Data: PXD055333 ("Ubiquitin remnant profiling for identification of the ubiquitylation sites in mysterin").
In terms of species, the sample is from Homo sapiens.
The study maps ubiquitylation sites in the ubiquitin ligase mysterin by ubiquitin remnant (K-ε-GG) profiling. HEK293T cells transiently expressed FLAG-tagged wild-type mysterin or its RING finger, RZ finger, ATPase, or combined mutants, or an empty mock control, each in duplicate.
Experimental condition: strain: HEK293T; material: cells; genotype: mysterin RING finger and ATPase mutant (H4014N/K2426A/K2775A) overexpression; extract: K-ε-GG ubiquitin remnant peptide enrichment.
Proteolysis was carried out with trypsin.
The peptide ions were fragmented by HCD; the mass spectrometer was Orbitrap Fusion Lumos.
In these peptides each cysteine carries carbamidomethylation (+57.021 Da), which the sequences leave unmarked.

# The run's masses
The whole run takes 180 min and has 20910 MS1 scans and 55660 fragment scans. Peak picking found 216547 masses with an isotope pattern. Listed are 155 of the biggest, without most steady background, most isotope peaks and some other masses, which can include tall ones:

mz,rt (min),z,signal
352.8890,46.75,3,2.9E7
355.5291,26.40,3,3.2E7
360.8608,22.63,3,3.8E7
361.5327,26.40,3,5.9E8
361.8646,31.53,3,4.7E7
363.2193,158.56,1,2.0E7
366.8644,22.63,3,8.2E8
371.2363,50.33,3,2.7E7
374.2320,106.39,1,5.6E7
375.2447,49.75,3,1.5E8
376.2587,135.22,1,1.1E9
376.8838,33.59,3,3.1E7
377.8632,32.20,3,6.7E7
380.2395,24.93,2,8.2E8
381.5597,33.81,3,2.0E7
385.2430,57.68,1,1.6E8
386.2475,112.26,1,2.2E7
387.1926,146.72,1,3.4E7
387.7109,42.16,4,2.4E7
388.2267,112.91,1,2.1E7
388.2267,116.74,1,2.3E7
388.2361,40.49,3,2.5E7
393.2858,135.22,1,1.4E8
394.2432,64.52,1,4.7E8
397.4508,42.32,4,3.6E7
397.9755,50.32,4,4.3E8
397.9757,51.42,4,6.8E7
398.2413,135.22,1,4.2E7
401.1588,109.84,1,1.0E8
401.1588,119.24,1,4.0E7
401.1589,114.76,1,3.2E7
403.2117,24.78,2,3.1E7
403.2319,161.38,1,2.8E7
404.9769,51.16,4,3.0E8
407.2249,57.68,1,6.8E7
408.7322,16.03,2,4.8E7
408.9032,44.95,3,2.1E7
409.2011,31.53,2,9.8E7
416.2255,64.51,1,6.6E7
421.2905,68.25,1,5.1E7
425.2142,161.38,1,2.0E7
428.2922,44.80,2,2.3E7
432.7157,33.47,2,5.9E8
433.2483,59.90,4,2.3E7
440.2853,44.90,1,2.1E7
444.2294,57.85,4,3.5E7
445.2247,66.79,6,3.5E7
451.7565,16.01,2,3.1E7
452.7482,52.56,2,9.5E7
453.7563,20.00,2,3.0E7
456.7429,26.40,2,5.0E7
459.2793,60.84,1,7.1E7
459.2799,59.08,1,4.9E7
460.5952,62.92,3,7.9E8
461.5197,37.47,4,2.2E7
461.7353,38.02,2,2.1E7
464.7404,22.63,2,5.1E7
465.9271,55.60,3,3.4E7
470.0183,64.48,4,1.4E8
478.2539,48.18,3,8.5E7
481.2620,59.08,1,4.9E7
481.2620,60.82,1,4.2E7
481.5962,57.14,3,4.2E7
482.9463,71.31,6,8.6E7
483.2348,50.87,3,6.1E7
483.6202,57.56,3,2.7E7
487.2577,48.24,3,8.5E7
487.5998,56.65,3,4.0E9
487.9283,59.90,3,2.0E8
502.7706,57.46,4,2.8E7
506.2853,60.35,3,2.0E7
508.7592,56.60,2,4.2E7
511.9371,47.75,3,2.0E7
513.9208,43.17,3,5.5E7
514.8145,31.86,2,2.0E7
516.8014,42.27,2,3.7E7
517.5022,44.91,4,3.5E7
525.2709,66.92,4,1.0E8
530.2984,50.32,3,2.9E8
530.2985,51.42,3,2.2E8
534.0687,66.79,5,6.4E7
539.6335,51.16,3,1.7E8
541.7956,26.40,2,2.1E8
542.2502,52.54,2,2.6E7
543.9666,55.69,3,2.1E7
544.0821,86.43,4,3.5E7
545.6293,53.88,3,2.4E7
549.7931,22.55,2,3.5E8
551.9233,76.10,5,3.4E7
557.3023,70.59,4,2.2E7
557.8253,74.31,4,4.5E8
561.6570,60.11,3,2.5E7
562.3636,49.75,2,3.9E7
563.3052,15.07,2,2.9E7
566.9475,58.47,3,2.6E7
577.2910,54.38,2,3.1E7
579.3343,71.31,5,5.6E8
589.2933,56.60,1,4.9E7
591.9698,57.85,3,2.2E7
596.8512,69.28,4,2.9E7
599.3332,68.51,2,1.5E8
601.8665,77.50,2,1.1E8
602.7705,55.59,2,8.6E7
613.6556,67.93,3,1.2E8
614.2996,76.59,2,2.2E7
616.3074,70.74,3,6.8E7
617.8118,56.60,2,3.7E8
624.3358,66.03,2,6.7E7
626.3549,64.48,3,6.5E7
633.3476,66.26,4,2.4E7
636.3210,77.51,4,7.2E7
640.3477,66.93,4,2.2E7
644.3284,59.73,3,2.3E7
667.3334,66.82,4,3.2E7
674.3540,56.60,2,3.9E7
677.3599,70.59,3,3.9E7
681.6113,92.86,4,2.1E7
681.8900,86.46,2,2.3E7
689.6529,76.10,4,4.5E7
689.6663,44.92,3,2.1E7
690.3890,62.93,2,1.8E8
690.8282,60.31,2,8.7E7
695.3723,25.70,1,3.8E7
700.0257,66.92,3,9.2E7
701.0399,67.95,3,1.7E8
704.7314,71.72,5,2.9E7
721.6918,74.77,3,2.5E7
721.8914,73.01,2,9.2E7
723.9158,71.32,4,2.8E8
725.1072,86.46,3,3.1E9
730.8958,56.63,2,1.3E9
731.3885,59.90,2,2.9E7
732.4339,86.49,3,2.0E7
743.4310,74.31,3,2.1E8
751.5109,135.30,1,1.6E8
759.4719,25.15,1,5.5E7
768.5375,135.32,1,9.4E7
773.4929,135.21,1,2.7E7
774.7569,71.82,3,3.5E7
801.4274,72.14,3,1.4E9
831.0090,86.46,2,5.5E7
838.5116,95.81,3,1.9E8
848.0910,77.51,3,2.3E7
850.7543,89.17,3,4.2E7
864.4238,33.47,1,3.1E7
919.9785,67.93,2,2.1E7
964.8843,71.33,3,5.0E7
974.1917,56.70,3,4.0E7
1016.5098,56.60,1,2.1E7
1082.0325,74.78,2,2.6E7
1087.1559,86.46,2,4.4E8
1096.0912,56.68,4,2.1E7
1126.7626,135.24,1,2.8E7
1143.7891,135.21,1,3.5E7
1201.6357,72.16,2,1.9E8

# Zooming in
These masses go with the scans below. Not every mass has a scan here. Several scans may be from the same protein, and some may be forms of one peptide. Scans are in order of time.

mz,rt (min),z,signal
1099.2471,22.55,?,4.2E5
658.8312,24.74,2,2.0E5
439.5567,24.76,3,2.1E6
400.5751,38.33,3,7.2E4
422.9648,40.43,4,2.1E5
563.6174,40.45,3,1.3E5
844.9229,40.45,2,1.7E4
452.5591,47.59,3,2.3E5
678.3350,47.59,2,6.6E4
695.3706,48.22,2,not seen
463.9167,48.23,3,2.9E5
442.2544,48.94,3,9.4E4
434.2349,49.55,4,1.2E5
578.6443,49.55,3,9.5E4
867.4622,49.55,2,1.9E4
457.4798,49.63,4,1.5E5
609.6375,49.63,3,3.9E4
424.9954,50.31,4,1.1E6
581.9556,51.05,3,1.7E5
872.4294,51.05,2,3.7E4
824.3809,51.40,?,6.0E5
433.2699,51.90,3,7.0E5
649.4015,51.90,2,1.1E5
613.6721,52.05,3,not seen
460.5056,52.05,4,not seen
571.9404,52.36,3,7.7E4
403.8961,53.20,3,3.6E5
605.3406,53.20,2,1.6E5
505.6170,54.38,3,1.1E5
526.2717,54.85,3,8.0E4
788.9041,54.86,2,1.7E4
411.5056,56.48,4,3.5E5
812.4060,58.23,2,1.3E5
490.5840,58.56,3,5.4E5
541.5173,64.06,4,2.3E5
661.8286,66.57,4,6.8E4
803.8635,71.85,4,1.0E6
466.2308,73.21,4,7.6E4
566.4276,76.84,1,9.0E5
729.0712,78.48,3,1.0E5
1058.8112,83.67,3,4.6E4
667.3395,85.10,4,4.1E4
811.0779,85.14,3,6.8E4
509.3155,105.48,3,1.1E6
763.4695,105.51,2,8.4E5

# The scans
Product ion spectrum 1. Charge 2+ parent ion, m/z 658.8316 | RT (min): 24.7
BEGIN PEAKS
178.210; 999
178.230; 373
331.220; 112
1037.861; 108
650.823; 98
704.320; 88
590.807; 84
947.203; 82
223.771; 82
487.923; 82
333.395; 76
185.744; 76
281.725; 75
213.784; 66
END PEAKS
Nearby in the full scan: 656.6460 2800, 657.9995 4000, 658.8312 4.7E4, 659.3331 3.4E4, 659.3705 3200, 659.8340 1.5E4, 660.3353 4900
Top candidate: K[GG]LQEEEDRR - 90%
Protein: Ubiquitin carboxyl-terminal hydrolase MINDY-2 (MINDY2, Q8NBR6)
Matched peaks:
m/z 331.220: y2
m/z 704.320: y5

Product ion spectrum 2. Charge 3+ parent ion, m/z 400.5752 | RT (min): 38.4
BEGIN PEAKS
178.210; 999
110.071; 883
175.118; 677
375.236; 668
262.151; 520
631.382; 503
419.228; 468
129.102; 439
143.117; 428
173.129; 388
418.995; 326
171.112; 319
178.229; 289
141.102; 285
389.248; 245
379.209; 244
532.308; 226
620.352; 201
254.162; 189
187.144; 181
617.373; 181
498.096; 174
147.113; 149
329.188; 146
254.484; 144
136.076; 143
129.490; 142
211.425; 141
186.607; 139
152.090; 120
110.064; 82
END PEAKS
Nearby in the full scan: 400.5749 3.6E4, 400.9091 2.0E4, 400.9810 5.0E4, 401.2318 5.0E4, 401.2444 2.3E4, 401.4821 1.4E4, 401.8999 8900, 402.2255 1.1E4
Top candidate: not identified

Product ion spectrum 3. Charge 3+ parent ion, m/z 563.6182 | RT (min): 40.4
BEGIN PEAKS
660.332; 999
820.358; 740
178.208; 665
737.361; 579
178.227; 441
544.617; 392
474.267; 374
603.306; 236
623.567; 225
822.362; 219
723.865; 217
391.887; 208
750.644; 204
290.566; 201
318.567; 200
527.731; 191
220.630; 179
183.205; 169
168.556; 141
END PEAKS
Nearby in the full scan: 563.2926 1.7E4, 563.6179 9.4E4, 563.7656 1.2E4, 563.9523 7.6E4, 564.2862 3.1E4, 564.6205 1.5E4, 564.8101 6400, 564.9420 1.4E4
Top candidate: KSPNLSK[GG]CGEELGR - 70% or K[GG]SPNLSKCGEELGR - 15%
The peaks do not settle the modification site.
Protein: 26S proteasome non-ATPase regulatory subunit 8 (PSMD8, P48556)
Matched peaks (best match):
m/z 474.267: y4
m/z 603.306: y5
m/z 660.332: y6
m/z 820.358: y7
m/z 737.361: y12^2

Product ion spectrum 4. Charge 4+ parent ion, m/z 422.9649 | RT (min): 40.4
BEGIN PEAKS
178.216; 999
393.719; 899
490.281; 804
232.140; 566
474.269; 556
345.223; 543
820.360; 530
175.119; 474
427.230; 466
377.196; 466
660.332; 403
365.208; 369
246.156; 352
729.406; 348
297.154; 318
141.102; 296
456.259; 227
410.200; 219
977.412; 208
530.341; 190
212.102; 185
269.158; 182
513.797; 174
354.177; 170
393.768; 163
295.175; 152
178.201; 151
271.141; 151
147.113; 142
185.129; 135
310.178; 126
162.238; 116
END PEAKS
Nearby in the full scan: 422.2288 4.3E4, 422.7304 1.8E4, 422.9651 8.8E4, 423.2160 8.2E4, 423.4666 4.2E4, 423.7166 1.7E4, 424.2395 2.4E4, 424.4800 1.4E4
Top candidate: KSPNLSK[GG]CGEELGR - 85% or K[GG]SPNLSKCGEELGR - 15%
The peaks do not settle the modification site.
Protein: 26S proteasome non-ATPase regulatory subunit 8 (PSMD8, P48556)
Matched peaks (best match):
m/z 175.119: y1
m/z 232.140: y2
m/z 345.223: y3
m/z 474.269: y4
m/z 660.332: y6
m/z 820.360: y7
m/z 427.230: b4
m/z 456.259: y4-H2O
m/z 295.175: b3-H2O
m/z 410.200: b4-NH3

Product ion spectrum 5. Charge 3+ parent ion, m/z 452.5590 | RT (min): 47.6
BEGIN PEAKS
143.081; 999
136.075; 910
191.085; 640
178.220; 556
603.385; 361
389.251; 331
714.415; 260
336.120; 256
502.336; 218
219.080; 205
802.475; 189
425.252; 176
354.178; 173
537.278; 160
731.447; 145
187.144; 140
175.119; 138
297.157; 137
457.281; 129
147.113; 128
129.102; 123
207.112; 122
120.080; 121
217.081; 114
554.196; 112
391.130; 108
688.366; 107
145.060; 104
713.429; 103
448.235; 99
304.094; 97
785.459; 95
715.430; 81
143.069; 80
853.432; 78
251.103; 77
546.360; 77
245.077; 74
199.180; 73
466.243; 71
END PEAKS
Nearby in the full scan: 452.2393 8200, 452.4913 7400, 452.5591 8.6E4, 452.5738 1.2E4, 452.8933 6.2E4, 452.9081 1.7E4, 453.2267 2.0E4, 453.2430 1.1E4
Top candidate: SMGDYAQTLK[GG]K - 99%
Protein: Transmembrane protein 209 (TMEM209, Q96SK2)
Matched peaks:
m/z 147.113: y1
m/z 389.251: y2
m/z 502.336: y3
m/z 603.385: y4
m/z 731.447: y5
m/z 802.475: y6
m/z 219.080: b2
m/z 391.130: b4
m/z 554.196: b5
m/z 129.102: y1-H2O
m/z 713.429: y5-H2O
m/z 714.415: y5-NH3
m/z 785.459: y6-NH3
m/z 191.085: a2
m/z 304.094: int(MGD)
m/z 336.120: int(GDY)
m/z 457.281: int(TLK[GG])
m/z 136.075: imm(Y)

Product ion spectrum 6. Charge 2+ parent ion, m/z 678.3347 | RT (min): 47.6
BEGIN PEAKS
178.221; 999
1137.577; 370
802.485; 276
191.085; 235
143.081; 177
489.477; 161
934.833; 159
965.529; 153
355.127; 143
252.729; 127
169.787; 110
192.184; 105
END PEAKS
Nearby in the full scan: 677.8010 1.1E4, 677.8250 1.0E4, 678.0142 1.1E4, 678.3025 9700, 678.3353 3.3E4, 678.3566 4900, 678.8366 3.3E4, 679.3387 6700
Top candidate: SMGDYAQTLK[GG]K - 75% or SMGDYAQTLKK[GG] - 10%
The peaks do not settle the modification site.
Protein: Transmembrane protein 209 (TMEM209, Q96SK2)
Matched peaks (best match):
m/z 802.485: y6
m/z 965.529: y7
m/z 1137.577: y9
m/z 191.085: a2

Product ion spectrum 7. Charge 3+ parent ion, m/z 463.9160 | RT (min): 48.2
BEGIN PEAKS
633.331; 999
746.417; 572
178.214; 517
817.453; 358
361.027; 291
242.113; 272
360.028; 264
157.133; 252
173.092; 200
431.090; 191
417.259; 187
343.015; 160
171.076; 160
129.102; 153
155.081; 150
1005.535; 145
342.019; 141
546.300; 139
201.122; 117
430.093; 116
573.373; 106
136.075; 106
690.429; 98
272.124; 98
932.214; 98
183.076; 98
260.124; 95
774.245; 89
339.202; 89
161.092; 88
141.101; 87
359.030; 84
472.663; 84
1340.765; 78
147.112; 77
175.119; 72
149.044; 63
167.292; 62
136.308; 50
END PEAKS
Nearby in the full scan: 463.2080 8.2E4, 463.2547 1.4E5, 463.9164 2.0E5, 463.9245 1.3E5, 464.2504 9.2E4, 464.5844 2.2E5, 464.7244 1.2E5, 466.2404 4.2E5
Top candidate: EAALSTALSEK[GG]R - 99%
Protein: Prelamin-A/C (LMNA, P02545)
Matched peaks:
m/z 175.119: y1
m/z 417.259: y2
m/z 546.300: y3
m/z 633.331: y4
m/z 746.417: y5
m/z 817.453: y6
m/z 1005.535: y8
m/z 272.124: b3
m/z 183.076: b2-H2O
m/z 173.092: a2
m/z 201.122: int(LS)
m/z 242.113: int(STA-H2O)
m/z 260.124: int(STA)

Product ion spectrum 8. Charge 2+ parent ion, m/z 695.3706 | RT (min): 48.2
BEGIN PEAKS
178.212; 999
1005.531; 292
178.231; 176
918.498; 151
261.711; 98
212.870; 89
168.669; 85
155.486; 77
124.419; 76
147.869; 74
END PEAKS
Top candidate: EAALSTALSEK[GG]R - 60%
Protein: Prelamin-A/C (LMNA, P02545), if the peptide is right
Matched peaks:
m/z 918.498: y7
m/z 1005.531: y8

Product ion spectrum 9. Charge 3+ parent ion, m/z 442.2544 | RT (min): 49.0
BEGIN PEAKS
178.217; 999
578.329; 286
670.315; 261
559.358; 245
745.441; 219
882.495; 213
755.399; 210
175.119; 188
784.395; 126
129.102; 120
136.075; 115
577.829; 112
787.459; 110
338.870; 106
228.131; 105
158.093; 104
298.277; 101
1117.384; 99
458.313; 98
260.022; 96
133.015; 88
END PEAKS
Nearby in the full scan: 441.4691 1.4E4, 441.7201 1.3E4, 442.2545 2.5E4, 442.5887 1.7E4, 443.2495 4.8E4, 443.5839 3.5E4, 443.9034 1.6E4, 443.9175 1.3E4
Top candidate: ISK[GG]HWTGILR - 99%
Protein: Phospholipid scramblase 1 (PLSCR1, O15162)
Matched peaks:
m/z 175.119: y1
m/z 458.313: y4
m/z 559.358: y5
m/z 745.441: y6
m/z 882.495: y7
m/z 158.093: y1-NH3

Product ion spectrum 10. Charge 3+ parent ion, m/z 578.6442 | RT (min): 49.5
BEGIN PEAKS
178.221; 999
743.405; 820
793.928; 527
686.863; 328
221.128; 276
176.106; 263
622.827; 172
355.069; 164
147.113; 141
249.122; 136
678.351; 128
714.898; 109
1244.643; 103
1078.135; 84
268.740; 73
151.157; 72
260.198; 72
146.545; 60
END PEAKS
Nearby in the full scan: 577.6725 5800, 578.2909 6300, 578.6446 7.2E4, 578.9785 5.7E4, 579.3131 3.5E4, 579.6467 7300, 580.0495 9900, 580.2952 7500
Top candidate: FTIQNEK[GG]REDVLK - 99%
Protein: Phospholipid scramblase 1 (PLSCR1, O15162)
Matched peaks:
m/z 147.113: y1
m/z 260.198: y2
m/z 1244.643: y9
m/z 622.827: y9^2
m/z 686.863: y10^2
m/z 743.405: y11^2
m/z 793.928: y12^2
m/z 249.122: b2
m/z 678.351: y10-NH3^2
m/z 221.128: a2

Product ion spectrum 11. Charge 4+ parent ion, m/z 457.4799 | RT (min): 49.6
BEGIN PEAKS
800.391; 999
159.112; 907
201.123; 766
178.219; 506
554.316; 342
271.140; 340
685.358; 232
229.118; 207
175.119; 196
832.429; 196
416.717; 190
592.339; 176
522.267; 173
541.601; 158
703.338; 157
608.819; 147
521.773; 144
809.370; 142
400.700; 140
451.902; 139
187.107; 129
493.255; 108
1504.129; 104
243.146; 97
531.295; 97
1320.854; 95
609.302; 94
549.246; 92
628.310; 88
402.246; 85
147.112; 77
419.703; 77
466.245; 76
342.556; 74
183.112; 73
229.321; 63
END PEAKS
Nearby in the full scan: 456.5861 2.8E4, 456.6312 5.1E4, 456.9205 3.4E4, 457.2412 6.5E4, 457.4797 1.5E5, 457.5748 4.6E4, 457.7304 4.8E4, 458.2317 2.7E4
Top candidate: SVETGHLDGVFMHK[GG]R - 99%
Protein: Mitogen-activated protein kinase kinase kinase kinase 4 (MAP4K4, O95819) (or a close relative)
Matched peaks:
m/z 175.119: y1
m/z 554.316: y3
m/z 685.358: y4
m/z 832.429: y5
m/z 416.717: y5^2
m/z 466.245: y6^2
m/z 608.819: y9^2
m/z 451.902: y10^3
m/z 187.107: b2
m/z 159.112: a2

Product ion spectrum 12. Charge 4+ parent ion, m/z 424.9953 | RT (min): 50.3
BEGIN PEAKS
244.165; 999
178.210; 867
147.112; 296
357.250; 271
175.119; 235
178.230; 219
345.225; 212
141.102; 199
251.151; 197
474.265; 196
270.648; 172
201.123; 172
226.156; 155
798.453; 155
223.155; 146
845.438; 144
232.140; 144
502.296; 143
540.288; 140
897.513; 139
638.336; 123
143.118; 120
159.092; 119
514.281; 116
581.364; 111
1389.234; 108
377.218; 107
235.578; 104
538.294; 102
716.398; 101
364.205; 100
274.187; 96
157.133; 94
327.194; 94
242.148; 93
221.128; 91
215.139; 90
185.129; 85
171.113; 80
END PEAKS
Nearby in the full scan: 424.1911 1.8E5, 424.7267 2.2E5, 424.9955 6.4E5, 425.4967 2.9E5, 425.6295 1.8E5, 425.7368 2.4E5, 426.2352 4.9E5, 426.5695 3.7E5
Top candidate: KIDQK[GG]AVDSQILPK - 60% or K[GG]IDQKAVDSQILPK - 30%
The peaks do not settle the modification site.
Protein: Large ribosomal subunit protein eL6 (RPL6, Q02878)
Matched peaks (best match):
m/z 147.112: y1
m/z 244.165: y2
m/z 357.250: y3
m/z 364.205: b5^2
m/z 798.453: b6
m/z 897.513: b7
m/z 226.156: y2-H2O
m/z 581.364: y5-NH3

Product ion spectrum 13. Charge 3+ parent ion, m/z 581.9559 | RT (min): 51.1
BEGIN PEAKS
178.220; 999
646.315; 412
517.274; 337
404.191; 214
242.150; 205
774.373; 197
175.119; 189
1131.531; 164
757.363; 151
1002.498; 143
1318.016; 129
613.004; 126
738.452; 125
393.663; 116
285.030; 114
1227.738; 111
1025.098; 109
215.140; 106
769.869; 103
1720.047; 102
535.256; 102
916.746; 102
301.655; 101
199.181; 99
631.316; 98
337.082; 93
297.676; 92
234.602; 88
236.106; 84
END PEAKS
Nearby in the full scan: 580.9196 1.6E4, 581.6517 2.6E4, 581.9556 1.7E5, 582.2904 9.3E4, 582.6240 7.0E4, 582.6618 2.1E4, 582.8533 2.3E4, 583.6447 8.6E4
Top candidate: LQEK[GG]EDLQELNDR - 99%
Protein: Prelamin-A/C (LMNA, P02545)
Matched peaks:
m/z 175.119: y1
m/z 404.191: y3
m/z 517.274: y4
m/z 646.315: y5
m/z 774.373: y6
m/z 1002.498: y8
m/z 1131.531: y9
m/z 242.150: b2

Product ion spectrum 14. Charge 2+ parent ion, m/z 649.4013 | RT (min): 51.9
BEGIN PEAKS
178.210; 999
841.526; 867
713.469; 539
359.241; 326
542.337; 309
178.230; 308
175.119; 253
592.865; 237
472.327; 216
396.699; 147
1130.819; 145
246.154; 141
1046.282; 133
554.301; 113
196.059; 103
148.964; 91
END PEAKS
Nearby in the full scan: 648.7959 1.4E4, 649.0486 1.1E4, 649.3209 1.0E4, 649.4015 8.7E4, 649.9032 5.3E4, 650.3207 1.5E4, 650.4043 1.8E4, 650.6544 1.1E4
Top candidate: LTK[GG]QQLILAR - 99%
Protein: 26S proteasome non-ATPase regulatory subunit 8 (PSMD8, P48556)
Matched peaks:
m/z 175.119: y1
m/z 246.154: y2
m/z 359.241: y3
m/z 472.327: y4
m/z 713.469: y6
m/z 841.526: y7
m/z 542.337: y8^2
m/z 592.865: y9^2

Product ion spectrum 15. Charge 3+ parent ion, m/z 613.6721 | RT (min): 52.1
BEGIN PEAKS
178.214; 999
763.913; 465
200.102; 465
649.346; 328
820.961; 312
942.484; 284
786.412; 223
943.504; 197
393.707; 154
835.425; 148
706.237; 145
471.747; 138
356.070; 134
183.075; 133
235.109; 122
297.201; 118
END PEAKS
Top candidate: AQITQK[GG]IGVHAFQQR - 90%
Protein: Ubiquitin-like protein ISG15 (ISG15, P05161)
Matched peaks:
m/z 649.346: y5
m/z 786.412: y6
m/z 393.707: y6^2
m/z 942.484: y8
m/z 471.747: y8^2
m/z 763.913: y12^2
m/z 200.102: b2
m/z 183.075: b2-NH3

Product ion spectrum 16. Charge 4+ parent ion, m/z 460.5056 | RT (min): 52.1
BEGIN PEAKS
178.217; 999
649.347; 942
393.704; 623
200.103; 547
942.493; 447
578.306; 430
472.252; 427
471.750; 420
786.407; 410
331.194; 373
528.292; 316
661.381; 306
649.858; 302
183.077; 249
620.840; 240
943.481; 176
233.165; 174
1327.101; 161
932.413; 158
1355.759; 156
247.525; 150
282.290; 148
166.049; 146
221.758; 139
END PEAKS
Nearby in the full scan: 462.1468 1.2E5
Same neutral mass as scan 15, in a different charge state and at about the same time. The peaks in common include that scan's b2, y5, y6, y6^2, y8 and y8^2.
Top candidate: AQITQK[GG]IGVHAFQQR - 90%
Protein: Ubiquitin-like protein ISG15 (ISG15, P05161)
Matched peaks:
m/z 578.306: y4
m/z 649.347: y5
m/z 786.407: y6
m/z 393.704: y6^2
m/z 942.493: y8
m/z 471.750: y8^2
m/z 528.292: y9^2
m/z 200.103: b2
m/z 183.077: b2-NH3
m/z 472.252: int(TQK[GG])

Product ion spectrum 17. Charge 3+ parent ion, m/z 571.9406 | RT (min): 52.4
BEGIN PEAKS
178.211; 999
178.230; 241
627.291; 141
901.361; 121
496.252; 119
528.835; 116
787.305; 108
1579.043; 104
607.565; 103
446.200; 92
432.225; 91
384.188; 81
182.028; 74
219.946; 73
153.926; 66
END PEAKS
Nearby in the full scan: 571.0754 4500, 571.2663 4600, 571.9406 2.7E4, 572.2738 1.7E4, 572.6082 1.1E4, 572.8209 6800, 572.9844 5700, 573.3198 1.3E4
Top candidate: IK[GG]ELSQGGCMSSFR - 60%
Protein: Transmembrane protein 209 (TMEM209, Q96SK2), if the peptide is right
Matched peaks:
m/z 496.252: y4
m/z 627.291: y5
m/z 901.361: y8

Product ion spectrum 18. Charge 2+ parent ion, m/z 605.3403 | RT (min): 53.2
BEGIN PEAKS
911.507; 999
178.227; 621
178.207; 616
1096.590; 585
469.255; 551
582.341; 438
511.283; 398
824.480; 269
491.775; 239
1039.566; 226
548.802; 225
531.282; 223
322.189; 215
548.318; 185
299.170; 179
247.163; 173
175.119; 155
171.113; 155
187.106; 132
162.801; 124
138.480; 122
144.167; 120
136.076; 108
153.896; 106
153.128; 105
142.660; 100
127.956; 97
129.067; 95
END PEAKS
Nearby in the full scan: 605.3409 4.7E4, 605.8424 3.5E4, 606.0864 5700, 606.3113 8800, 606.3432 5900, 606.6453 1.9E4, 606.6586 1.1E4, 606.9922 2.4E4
Top candidate: IGQSK[GG]IFFR - 99%
Protein: Myosin-10 (MYH10, P35580) (or a close relative)
Matched peaks:
m/z 175.119: y1
m/z 322.189: y2
m/z 469.255: y3
m/z 582.341: y4
m/z 824.480: y5
m/z 911.507: y6
m/z 1039.566: y7
m/z 1096.590: y8
m/z 548.802: y8^2
m/z 171.113: b2
m/z 299.170: b3
m/z 511.283: y7-H2O^2

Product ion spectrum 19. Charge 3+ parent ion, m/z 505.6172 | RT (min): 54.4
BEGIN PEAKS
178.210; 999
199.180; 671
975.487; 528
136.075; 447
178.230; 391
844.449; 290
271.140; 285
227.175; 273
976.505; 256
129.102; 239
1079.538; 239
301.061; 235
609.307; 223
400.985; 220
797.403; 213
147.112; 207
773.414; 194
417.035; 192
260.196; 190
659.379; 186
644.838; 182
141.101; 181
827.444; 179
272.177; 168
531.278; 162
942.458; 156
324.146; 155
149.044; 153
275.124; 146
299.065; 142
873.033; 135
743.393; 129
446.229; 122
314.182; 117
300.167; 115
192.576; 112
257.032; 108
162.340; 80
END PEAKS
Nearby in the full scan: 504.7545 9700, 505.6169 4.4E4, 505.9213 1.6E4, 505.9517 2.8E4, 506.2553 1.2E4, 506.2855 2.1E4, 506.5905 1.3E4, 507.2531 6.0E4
Top candidate: LLAK[GG]MANNDAVLK - 99%
Protein: Isoform 2 of Aminoacyl tRNA synthase complex-interacting multifunctional protein 1 (AIMP1, Q12904-2)
Matched peaks:
m/z 147.112: y1
m/z 260.196: y2
m/z 773.414: y7
m/z 844.449: y8
m/z 975.487: y9
m/z 644.838: y11^2
m/z 227.175: b2
m/z 129.102: y1-H2O
m/z 199.180: a2

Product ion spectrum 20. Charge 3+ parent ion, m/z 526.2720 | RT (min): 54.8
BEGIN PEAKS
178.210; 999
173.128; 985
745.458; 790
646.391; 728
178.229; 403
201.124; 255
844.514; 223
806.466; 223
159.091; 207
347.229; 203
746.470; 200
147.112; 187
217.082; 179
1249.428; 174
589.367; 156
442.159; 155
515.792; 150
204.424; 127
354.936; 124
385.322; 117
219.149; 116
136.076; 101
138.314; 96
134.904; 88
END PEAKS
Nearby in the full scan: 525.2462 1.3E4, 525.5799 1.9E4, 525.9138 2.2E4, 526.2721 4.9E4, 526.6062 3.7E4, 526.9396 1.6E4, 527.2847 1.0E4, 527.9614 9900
Top candidate: SLDEQCVVGK[GG]ISK - 99%
Protein: Phospholipid scramblase 1 (PLSCR1, O15162)
Matched peaks:
m/z 147.112: y1
m/z 347.229: y3
m/z 589.367: y4
m/z 646.391: y5
m/z 745.458: y6
m/z 201.124: b2
m/z 173.128: a2

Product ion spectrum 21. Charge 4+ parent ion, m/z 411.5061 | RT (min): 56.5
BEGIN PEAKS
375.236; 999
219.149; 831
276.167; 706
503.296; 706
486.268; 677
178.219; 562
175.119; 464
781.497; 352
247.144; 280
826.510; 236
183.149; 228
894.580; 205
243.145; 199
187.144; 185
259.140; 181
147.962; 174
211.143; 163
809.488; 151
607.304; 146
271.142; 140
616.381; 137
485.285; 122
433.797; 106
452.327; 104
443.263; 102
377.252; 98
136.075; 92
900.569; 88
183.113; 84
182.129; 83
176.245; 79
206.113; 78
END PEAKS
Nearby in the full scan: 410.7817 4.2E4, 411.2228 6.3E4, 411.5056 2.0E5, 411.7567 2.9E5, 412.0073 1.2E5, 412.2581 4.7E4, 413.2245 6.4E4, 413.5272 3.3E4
Top candidate: VFTKVK[GG]PLLQVTR - 55% or VFTK[GG]VKPLLQVTR - 45%
The peaks do not settle the modification site.
Protein: Myosin-10 (MYH10, P35580)
Matched peaks (best match):
m/z 175.119: y1
m/z 276.167: y2
m/z 375.236: y3
m/z 503.296: y4
m/z 616.381: y5
m/z 826.510: y7
m/z 247.144: b2
m/z 259.140: y2-NH3
m/z 485.285: y4-H2O
m/z 486.268: y4-NH3
m/z 243.145: y4-H2O^2
m/z 809.488: y7-NH3
m/z 219.149: a2
m/z 183.149: int(PL-CO)
m/z 211.143: int(PL)

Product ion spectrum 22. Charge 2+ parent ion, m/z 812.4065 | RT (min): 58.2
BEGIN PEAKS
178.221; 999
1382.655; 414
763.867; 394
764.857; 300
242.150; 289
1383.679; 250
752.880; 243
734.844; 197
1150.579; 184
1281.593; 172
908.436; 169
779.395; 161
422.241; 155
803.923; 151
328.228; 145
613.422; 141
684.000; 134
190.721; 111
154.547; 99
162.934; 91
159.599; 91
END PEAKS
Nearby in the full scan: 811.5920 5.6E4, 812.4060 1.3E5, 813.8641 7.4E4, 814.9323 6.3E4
Top candidate: LQTMK[GG]EELDFQK - 99%
Protein: Prelamin-A/C (LMNA, P02545)
Matched peaks:
m/z 422.241: y3
m/z 779.395: y6
m/z 908.436: y7
m/z 1150.579: y8
m/z 1382.655: y10
m/z 242.150: b2

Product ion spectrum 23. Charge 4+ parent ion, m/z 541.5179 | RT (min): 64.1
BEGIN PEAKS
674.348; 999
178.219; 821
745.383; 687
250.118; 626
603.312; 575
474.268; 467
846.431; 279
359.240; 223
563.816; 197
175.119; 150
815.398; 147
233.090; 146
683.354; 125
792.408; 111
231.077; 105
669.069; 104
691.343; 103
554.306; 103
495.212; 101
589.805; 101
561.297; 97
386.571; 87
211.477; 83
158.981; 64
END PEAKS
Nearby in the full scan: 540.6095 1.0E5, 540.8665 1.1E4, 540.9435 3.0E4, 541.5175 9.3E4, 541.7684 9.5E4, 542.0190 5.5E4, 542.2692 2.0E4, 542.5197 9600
Top candidate: NYGFVHIEDK[GG]TAAEDAIR - 90%
Protein: RNA-binding protein 4 (RBM4, Q9BWF3) (or a close relative)
Matched peaks:
m/z 175.119: y1
m/z 359.240: y3
m/z 474.268: y4
m/z 603.312: y5
m/z 674.348: y6
m/z 745.383: y7
m/z 846.431: y8
m/z 561.297: y14^3
m/z 250.118: a2

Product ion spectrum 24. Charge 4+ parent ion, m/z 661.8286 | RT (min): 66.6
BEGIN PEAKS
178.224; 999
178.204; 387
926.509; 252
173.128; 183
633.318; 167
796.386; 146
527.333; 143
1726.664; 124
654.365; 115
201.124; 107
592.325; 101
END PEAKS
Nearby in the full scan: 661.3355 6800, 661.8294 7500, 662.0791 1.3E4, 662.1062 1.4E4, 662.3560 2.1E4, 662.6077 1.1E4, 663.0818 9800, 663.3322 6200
Top candidate: LQTM[Oxidation]K[GG]EELDFQKNIYSEELR - 30% or LQTM[Oxidation]KEELDFQK[GG]NIYSEELR - 30%
The peaks do not settle the modification site.
Protein: Prelamin-A/C (LMNA, P02545), if the peptide is right
Matched peaks (best match):
m/z 633.318: y5
m/z 796.386: y6

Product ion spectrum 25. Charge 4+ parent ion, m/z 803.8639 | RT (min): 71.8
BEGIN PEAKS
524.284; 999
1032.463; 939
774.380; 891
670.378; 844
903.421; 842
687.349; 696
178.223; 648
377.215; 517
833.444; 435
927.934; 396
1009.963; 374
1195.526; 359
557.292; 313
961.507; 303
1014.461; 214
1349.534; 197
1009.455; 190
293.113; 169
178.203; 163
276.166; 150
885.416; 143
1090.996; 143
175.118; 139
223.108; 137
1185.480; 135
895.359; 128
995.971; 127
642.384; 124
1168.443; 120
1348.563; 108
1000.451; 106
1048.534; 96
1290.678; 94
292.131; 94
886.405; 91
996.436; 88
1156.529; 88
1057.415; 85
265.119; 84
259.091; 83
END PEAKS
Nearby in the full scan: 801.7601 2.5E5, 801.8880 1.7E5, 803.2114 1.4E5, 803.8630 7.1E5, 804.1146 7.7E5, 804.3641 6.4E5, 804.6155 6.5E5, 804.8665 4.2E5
Top candidate: KEDALLYQSK[GG]GYNDDYYEESYFTTR - 99%
Protein: Emerin (EMD, P50402)
Matched peaks:
m/z 175.118: y1
m/z 276.166: y2
m/z 377.215: y3
m/z 524.284: y4
m/z 687.349: y5
m/z 774.380: y6
m/z 903.421: y7
m/z 1032.463: y8
m/z 1195.526: y9
m/z 557.292: b5
m/z 670.378: b6
m/z 833.444: b7
m/z 961.507: b8
m/z 1048.534: b9
m/z 1290.678: b10
m/z 927.934: b15^2
m/z 1009.455: b16^2
m/z 1090.996: b17^2
m/z 885.416: y7-H2O
m/z 886.405: y7-NH3
m/z 1014.461: y8-H2O
m/z 1000.451: b16-H2O^2
m/z 642.384: a6
m/z 259.091: int(EE)
m/z 265.119: int(YE-CO)
m/z 292.131: int(YQ)
m/z 293.113: int(YE)
m/z 1009.963: b16^2 iso1

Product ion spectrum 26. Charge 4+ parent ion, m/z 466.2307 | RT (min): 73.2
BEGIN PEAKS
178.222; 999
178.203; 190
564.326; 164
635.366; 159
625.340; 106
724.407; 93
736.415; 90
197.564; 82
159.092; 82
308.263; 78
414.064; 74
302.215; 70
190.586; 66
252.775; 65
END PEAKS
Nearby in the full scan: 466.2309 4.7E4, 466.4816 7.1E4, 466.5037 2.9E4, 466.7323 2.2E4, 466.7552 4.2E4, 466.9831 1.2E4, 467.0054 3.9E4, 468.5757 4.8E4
Top candidate: QLLDHMDSWTAK[GG]FR - 60%
Protein: Transmembrane protein 209 (TMEM209, Q96SK2), if the peptide is right
Matched peaks:
m/z 564.326: y3
m/z 635.366: y4
m/z 736.415: y5
m/z 159.092: imm(W)

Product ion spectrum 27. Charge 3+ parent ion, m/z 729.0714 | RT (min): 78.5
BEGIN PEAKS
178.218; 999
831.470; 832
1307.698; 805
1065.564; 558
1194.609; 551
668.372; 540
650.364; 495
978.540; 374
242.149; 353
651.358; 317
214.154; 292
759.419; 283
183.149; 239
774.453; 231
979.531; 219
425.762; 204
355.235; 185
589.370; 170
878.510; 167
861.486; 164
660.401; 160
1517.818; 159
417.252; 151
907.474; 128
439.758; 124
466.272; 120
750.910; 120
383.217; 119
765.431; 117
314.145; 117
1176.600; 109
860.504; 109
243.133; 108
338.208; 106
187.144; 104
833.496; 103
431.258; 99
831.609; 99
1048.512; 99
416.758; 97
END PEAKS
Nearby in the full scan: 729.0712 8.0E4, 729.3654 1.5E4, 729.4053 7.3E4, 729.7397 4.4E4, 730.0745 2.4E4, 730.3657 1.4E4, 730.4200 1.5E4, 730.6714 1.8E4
Top candidate: QLLQANPILESFGNAK[GG]TVK - 98%
Protein: Myosin-10 (MYH10, P35580)
Matched peaks:
m/z 589.370: y4
m/z 660.401: y5
m/z 774.453: y6
m/z 831.470: y7
m/z 978.540: y8
m/z 1065.564: y9
m/z 1194.609: y10
m/z 1307.698: y11
m/z 1517.818: y13
m/z 759.419: y13^2
m/z 242.149: b2
m/z 355.235: b3
m/z 668.372: b6
m/z 765.431: b7
m/z 878.510: b8
m/z 1176.600: y10-H2O
m/z 750.910: y13-NH3^2
m/z 907.474: y16-NH3^2
m/z 338.208: b3-NH3
m/z 466.272: b4-NH3
m/z 650.364: b6-H2O
m/z 651.358: b6-NH3
m/z 860.504: b8-H2O
m/z 861.486: b8-NH3
m/z 214.154: a2
m/z 243.133: int(LE)
m/z 314.145: int(QAN)

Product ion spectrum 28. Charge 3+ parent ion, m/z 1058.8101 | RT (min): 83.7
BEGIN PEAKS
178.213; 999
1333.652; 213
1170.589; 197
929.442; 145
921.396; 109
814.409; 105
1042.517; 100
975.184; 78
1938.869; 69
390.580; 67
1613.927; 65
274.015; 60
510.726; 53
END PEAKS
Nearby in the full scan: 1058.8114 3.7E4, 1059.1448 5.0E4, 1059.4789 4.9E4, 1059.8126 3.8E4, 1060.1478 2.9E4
Top candidate: TPYTMSYGDSLYYNNAYGALDAYYK[GG]R - 60%
Protein: RNA-binding protein 4 (RBM4, Q9BWF3), if the peptide is right
Matched peaks:
m/z 814.409: y5
m/z 929.442: y6
m/z 1042.517: y7
m/z 1170.589: y9
m/z 1333.652: y10

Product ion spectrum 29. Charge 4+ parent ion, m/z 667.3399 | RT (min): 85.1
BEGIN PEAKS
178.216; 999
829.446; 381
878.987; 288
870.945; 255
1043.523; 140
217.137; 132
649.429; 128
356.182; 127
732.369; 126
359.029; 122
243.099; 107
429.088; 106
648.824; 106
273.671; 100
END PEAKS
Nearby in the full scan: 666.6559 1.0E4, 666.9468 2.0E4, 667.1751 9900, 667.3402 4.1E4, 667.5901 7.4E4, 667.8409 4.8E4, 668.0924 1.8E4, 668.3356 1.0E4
Top candidate: [Acetyl]-AELVQGQSAPVGMK[GG]AEGFVDALHR - 60%
Protein: Far upstream element-binding protein 3 (FUBP3, Q96I24), if the peptide is right
Matched peaks:
m/z 1043.523: y9
m/z 870.945: y15^2
m/z 243.099: b2
m/z 356.182: b3

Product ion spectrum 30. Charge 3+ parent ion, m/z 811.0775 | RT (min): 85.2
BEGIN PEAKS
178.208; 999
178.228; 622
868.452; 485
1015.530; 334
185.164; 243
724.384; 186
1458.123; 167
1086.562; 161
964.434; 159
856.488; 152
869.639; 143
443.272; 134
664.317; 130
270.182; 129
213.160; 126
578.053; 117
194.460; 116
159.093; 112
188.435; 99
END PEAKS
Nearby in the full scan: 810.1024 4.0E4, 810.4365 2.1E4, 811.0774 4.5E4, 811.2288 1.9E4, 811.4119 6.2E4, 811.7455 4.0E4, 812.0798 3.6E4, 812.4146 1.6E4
Top candidate: IVGLDQVTGMTETAFGSAYK[GG]TK - 55%
Protein: Myosin-10 (MYH10, P35580), if the peptide is right
Matched peaks:
m/z 868.452: y7
m/z 1015.530: y8
m/z 1086.562: y9
m/z 213.160: b2
m/z 270.182: b3
m/z 185.164: a2

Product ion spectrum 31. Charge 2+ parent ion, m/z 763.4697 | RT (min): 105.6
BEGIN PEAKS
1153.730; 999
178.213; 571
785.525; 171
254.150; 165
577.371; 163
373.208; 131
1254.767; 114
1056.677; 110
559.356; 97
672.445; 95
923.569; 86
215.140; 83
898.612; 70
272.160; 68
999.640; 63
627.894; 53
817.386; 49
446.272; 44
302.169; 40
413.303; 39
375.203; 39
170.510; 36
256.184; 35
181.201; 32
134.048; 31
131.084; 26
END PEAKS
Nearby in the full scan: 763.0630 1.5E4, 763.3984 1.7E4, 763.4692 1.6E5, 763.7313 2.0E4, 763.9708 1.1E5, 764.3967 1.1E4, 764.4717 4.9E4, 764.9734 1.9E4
Top candidate: ASITPGTILIILTGR - 99%
Protein: Large ribosomal subunit protein eL6 (RPL6, Q02878)
Matched peaks:
m/z 446.272: y4
m/z 559.356: y5
m/z 672.445: y6
m/z 785.525: y7
m/z 898.612: y8
m/z 1056.677: y10
m/z 1153.730: y11
m/z 577.371: y11^2
m/z 1254.767: y12
m/z 627.894: y12^2
m/z 272.160: b3
m/z 373.208: b4
m/z 254.150: b3-H2O
m/z 215.140: int(IT)
m/z 302.169: int(SIT)

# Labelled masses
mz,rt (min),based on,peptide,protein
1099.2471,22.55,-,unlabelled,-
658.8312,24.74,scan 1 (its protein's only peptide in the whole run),K[GG]LQEEEDRR,MINDY2 (rests on one peptide)
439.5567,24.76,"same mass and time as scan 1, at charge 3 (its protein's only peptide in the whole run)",K[GG]LQEEEDRR,MINDY2 (rests on one peptide)
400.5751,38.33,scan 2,unlabelled,-
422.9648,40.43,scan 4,KSPNLSK[GG]CGEELGR (site uncertain),PSMD8
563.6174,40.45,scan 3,KSPNLSK[GG]CGEELGR (site uncertain),PSMD8
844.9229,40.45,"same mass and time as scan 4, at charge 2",KSPNLSK[GG]CGEELGR (site uncertain),PSMD8
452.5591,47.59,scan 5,SMGDYAQTLK[GG]K,TMEM209
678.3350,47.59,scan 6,SMGDYAQTLK[GG]K (site uncertain),TMEM209
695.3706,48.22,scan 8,EAALSTALSEK[GG]R (uncertain),"LMNA, if the peptide is right"
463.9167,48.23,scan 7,EAALSTALSEK[GG]R,LMNA
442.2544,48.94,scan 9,ISK[GG]HWTGILR,PLSCR1
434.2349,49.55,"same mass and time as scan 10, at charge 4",FTIQNEK[GG]REDVLK,PLSCR1
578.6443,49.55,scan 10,FTIQNEK[GG]REDVLK,PLSCR1
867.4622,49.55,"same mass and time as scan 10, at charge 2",FTIQNEK[GG]REDVLK,PLSCR1
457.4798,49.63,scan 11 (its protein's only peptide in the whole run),SVETGHLDGVFMHK[GG]R,MAP4K4 (or a close relative) (rests on one peptide)
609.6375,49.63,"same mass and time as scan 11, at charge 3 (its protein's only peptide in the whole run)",SVETGHLDGVFMHK[GG]R,MAP4K4 (or a close relative) (rests on one peptide)
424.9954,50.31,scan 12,KIDQK[GG]AVDSQILPK (site uncertain),RPL6
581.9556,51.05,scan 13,LQEK[GG]EDLQELNDR,LMNA
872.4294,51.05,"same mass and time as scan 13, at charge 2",LQEK[GG]EDLQELNDR,LMNA
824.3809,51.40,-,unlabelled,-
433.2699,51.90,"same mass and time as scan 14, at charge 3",LTK[GG]QQLILAR,PSMD8
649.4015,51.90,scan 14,LTK[GG]QQLILAR,PSMD8
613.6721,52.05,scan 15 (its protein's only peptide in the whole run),AQITQK[GG]IGVHAFQQR,ISG15 (rests on one peptide)
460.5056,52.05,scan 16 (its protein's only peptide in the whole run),AQITQK[GG]IGVHAFQQR,ISG15 (rests on one peptide)
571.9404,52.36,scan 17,IK[GG]ELSQGGCMSSFR (uncertain),"TMEM209, if the peptide is right"
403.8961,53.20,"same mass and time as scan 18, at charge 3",IGQSK[GG]IFFR,MYH10 (or a close relative)
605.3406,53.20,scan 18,IGQSK[GG]IFFR,MYH10 (or a close relative)
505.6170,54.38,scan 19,LLAK[GG]MANNDAVLK,AIMP1
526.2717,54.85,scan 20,SLDEQCVVGK[GG]ISK,PLSCR1
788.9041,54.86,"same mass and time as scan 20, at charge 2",SLDEQCVVGK[GG]ISK,PLSCR1
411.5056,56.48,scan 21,VFTKVK[GG]PLLQVTR (site uncertain),MYH10
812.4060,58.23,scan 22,LQTMK[GG]EELDFQK,LMNA
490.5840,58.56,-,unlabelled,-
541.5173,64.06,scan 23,NYGFVHIEDK[GG]TAAEDAIR,RBM4 (or a close relative)
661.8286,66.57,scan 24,LQTM[Oxidation]K[GG]EELDFQKNIYSEELR (only a guess),"LMNA, if the peptide is right"
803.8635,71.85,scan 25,KEDALLYQSK[GG]GYNDDYYEESYFTTR,EMD
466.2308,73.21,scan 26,QLLDHMDSWTAK[GG]FR (uncertain),"TMEM209, if the peptide is right"
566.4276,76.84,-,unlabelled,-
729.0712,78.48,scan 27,QLLQANPILESFGNAK[GG]TVK,MYH10
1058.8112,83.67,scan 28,TPYTMSYGDSLYYNNAYGALDAYYK[GG]R (uncertain),"RBM4, if the peptide is right"
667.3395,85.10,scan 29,[Acetyl]-AELVQGQSAPVGMK[GG]AEGFVDALHR (uncertain),"FUBP3, if the peptide is right"
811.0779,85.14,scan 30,IVGLDQVTGMTETAFGSAYK[GG]TK (uncertain),"MYH10, if the peptide is right"
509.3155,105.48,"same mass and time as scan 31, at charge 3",ASITPGTILIILTGR,RPL6
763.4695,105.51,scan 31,ASITPGTILIILTGR,RPL6

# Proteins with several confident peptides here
- Scans 3, 4 and 14: 2 peptides of 26S proteasome non-ATPase regulatory subunit 8 (PSMD8, P48556). These scans cover residues 105-118 and 136-145 of its 350 residues.
- Scans 7, 13 and 22: 3 peptides of Prelamin-A/C (LMNA, P02545). These scans cover residues 29-41, 145-156 and 197-208 of its 664 residues. Scans 8 and 24 may belong here too.
- Scans 9, 10 and 20: 3 peptides of Phospholipid scramblase 1 (PLSCR1, O15162). These scans cover residues 217-229 and 249-268 of its 318 residues.
- Scans 12 and 31: 2 peptides of Large ribosomal subunit protein eL6 (RPL6, Q02878). These scans cover residues 142-156 and 247-260 of its 288 residues.
- Scans 18, 21 and 27: 3 peptides of Myosin-10 (MYH10, P35580). These scans cover residues 217-235, 763-771 and 837-849 of its 1976 residues. 1 of the peptides could also come from a close relative. Scan 30 may belong here too.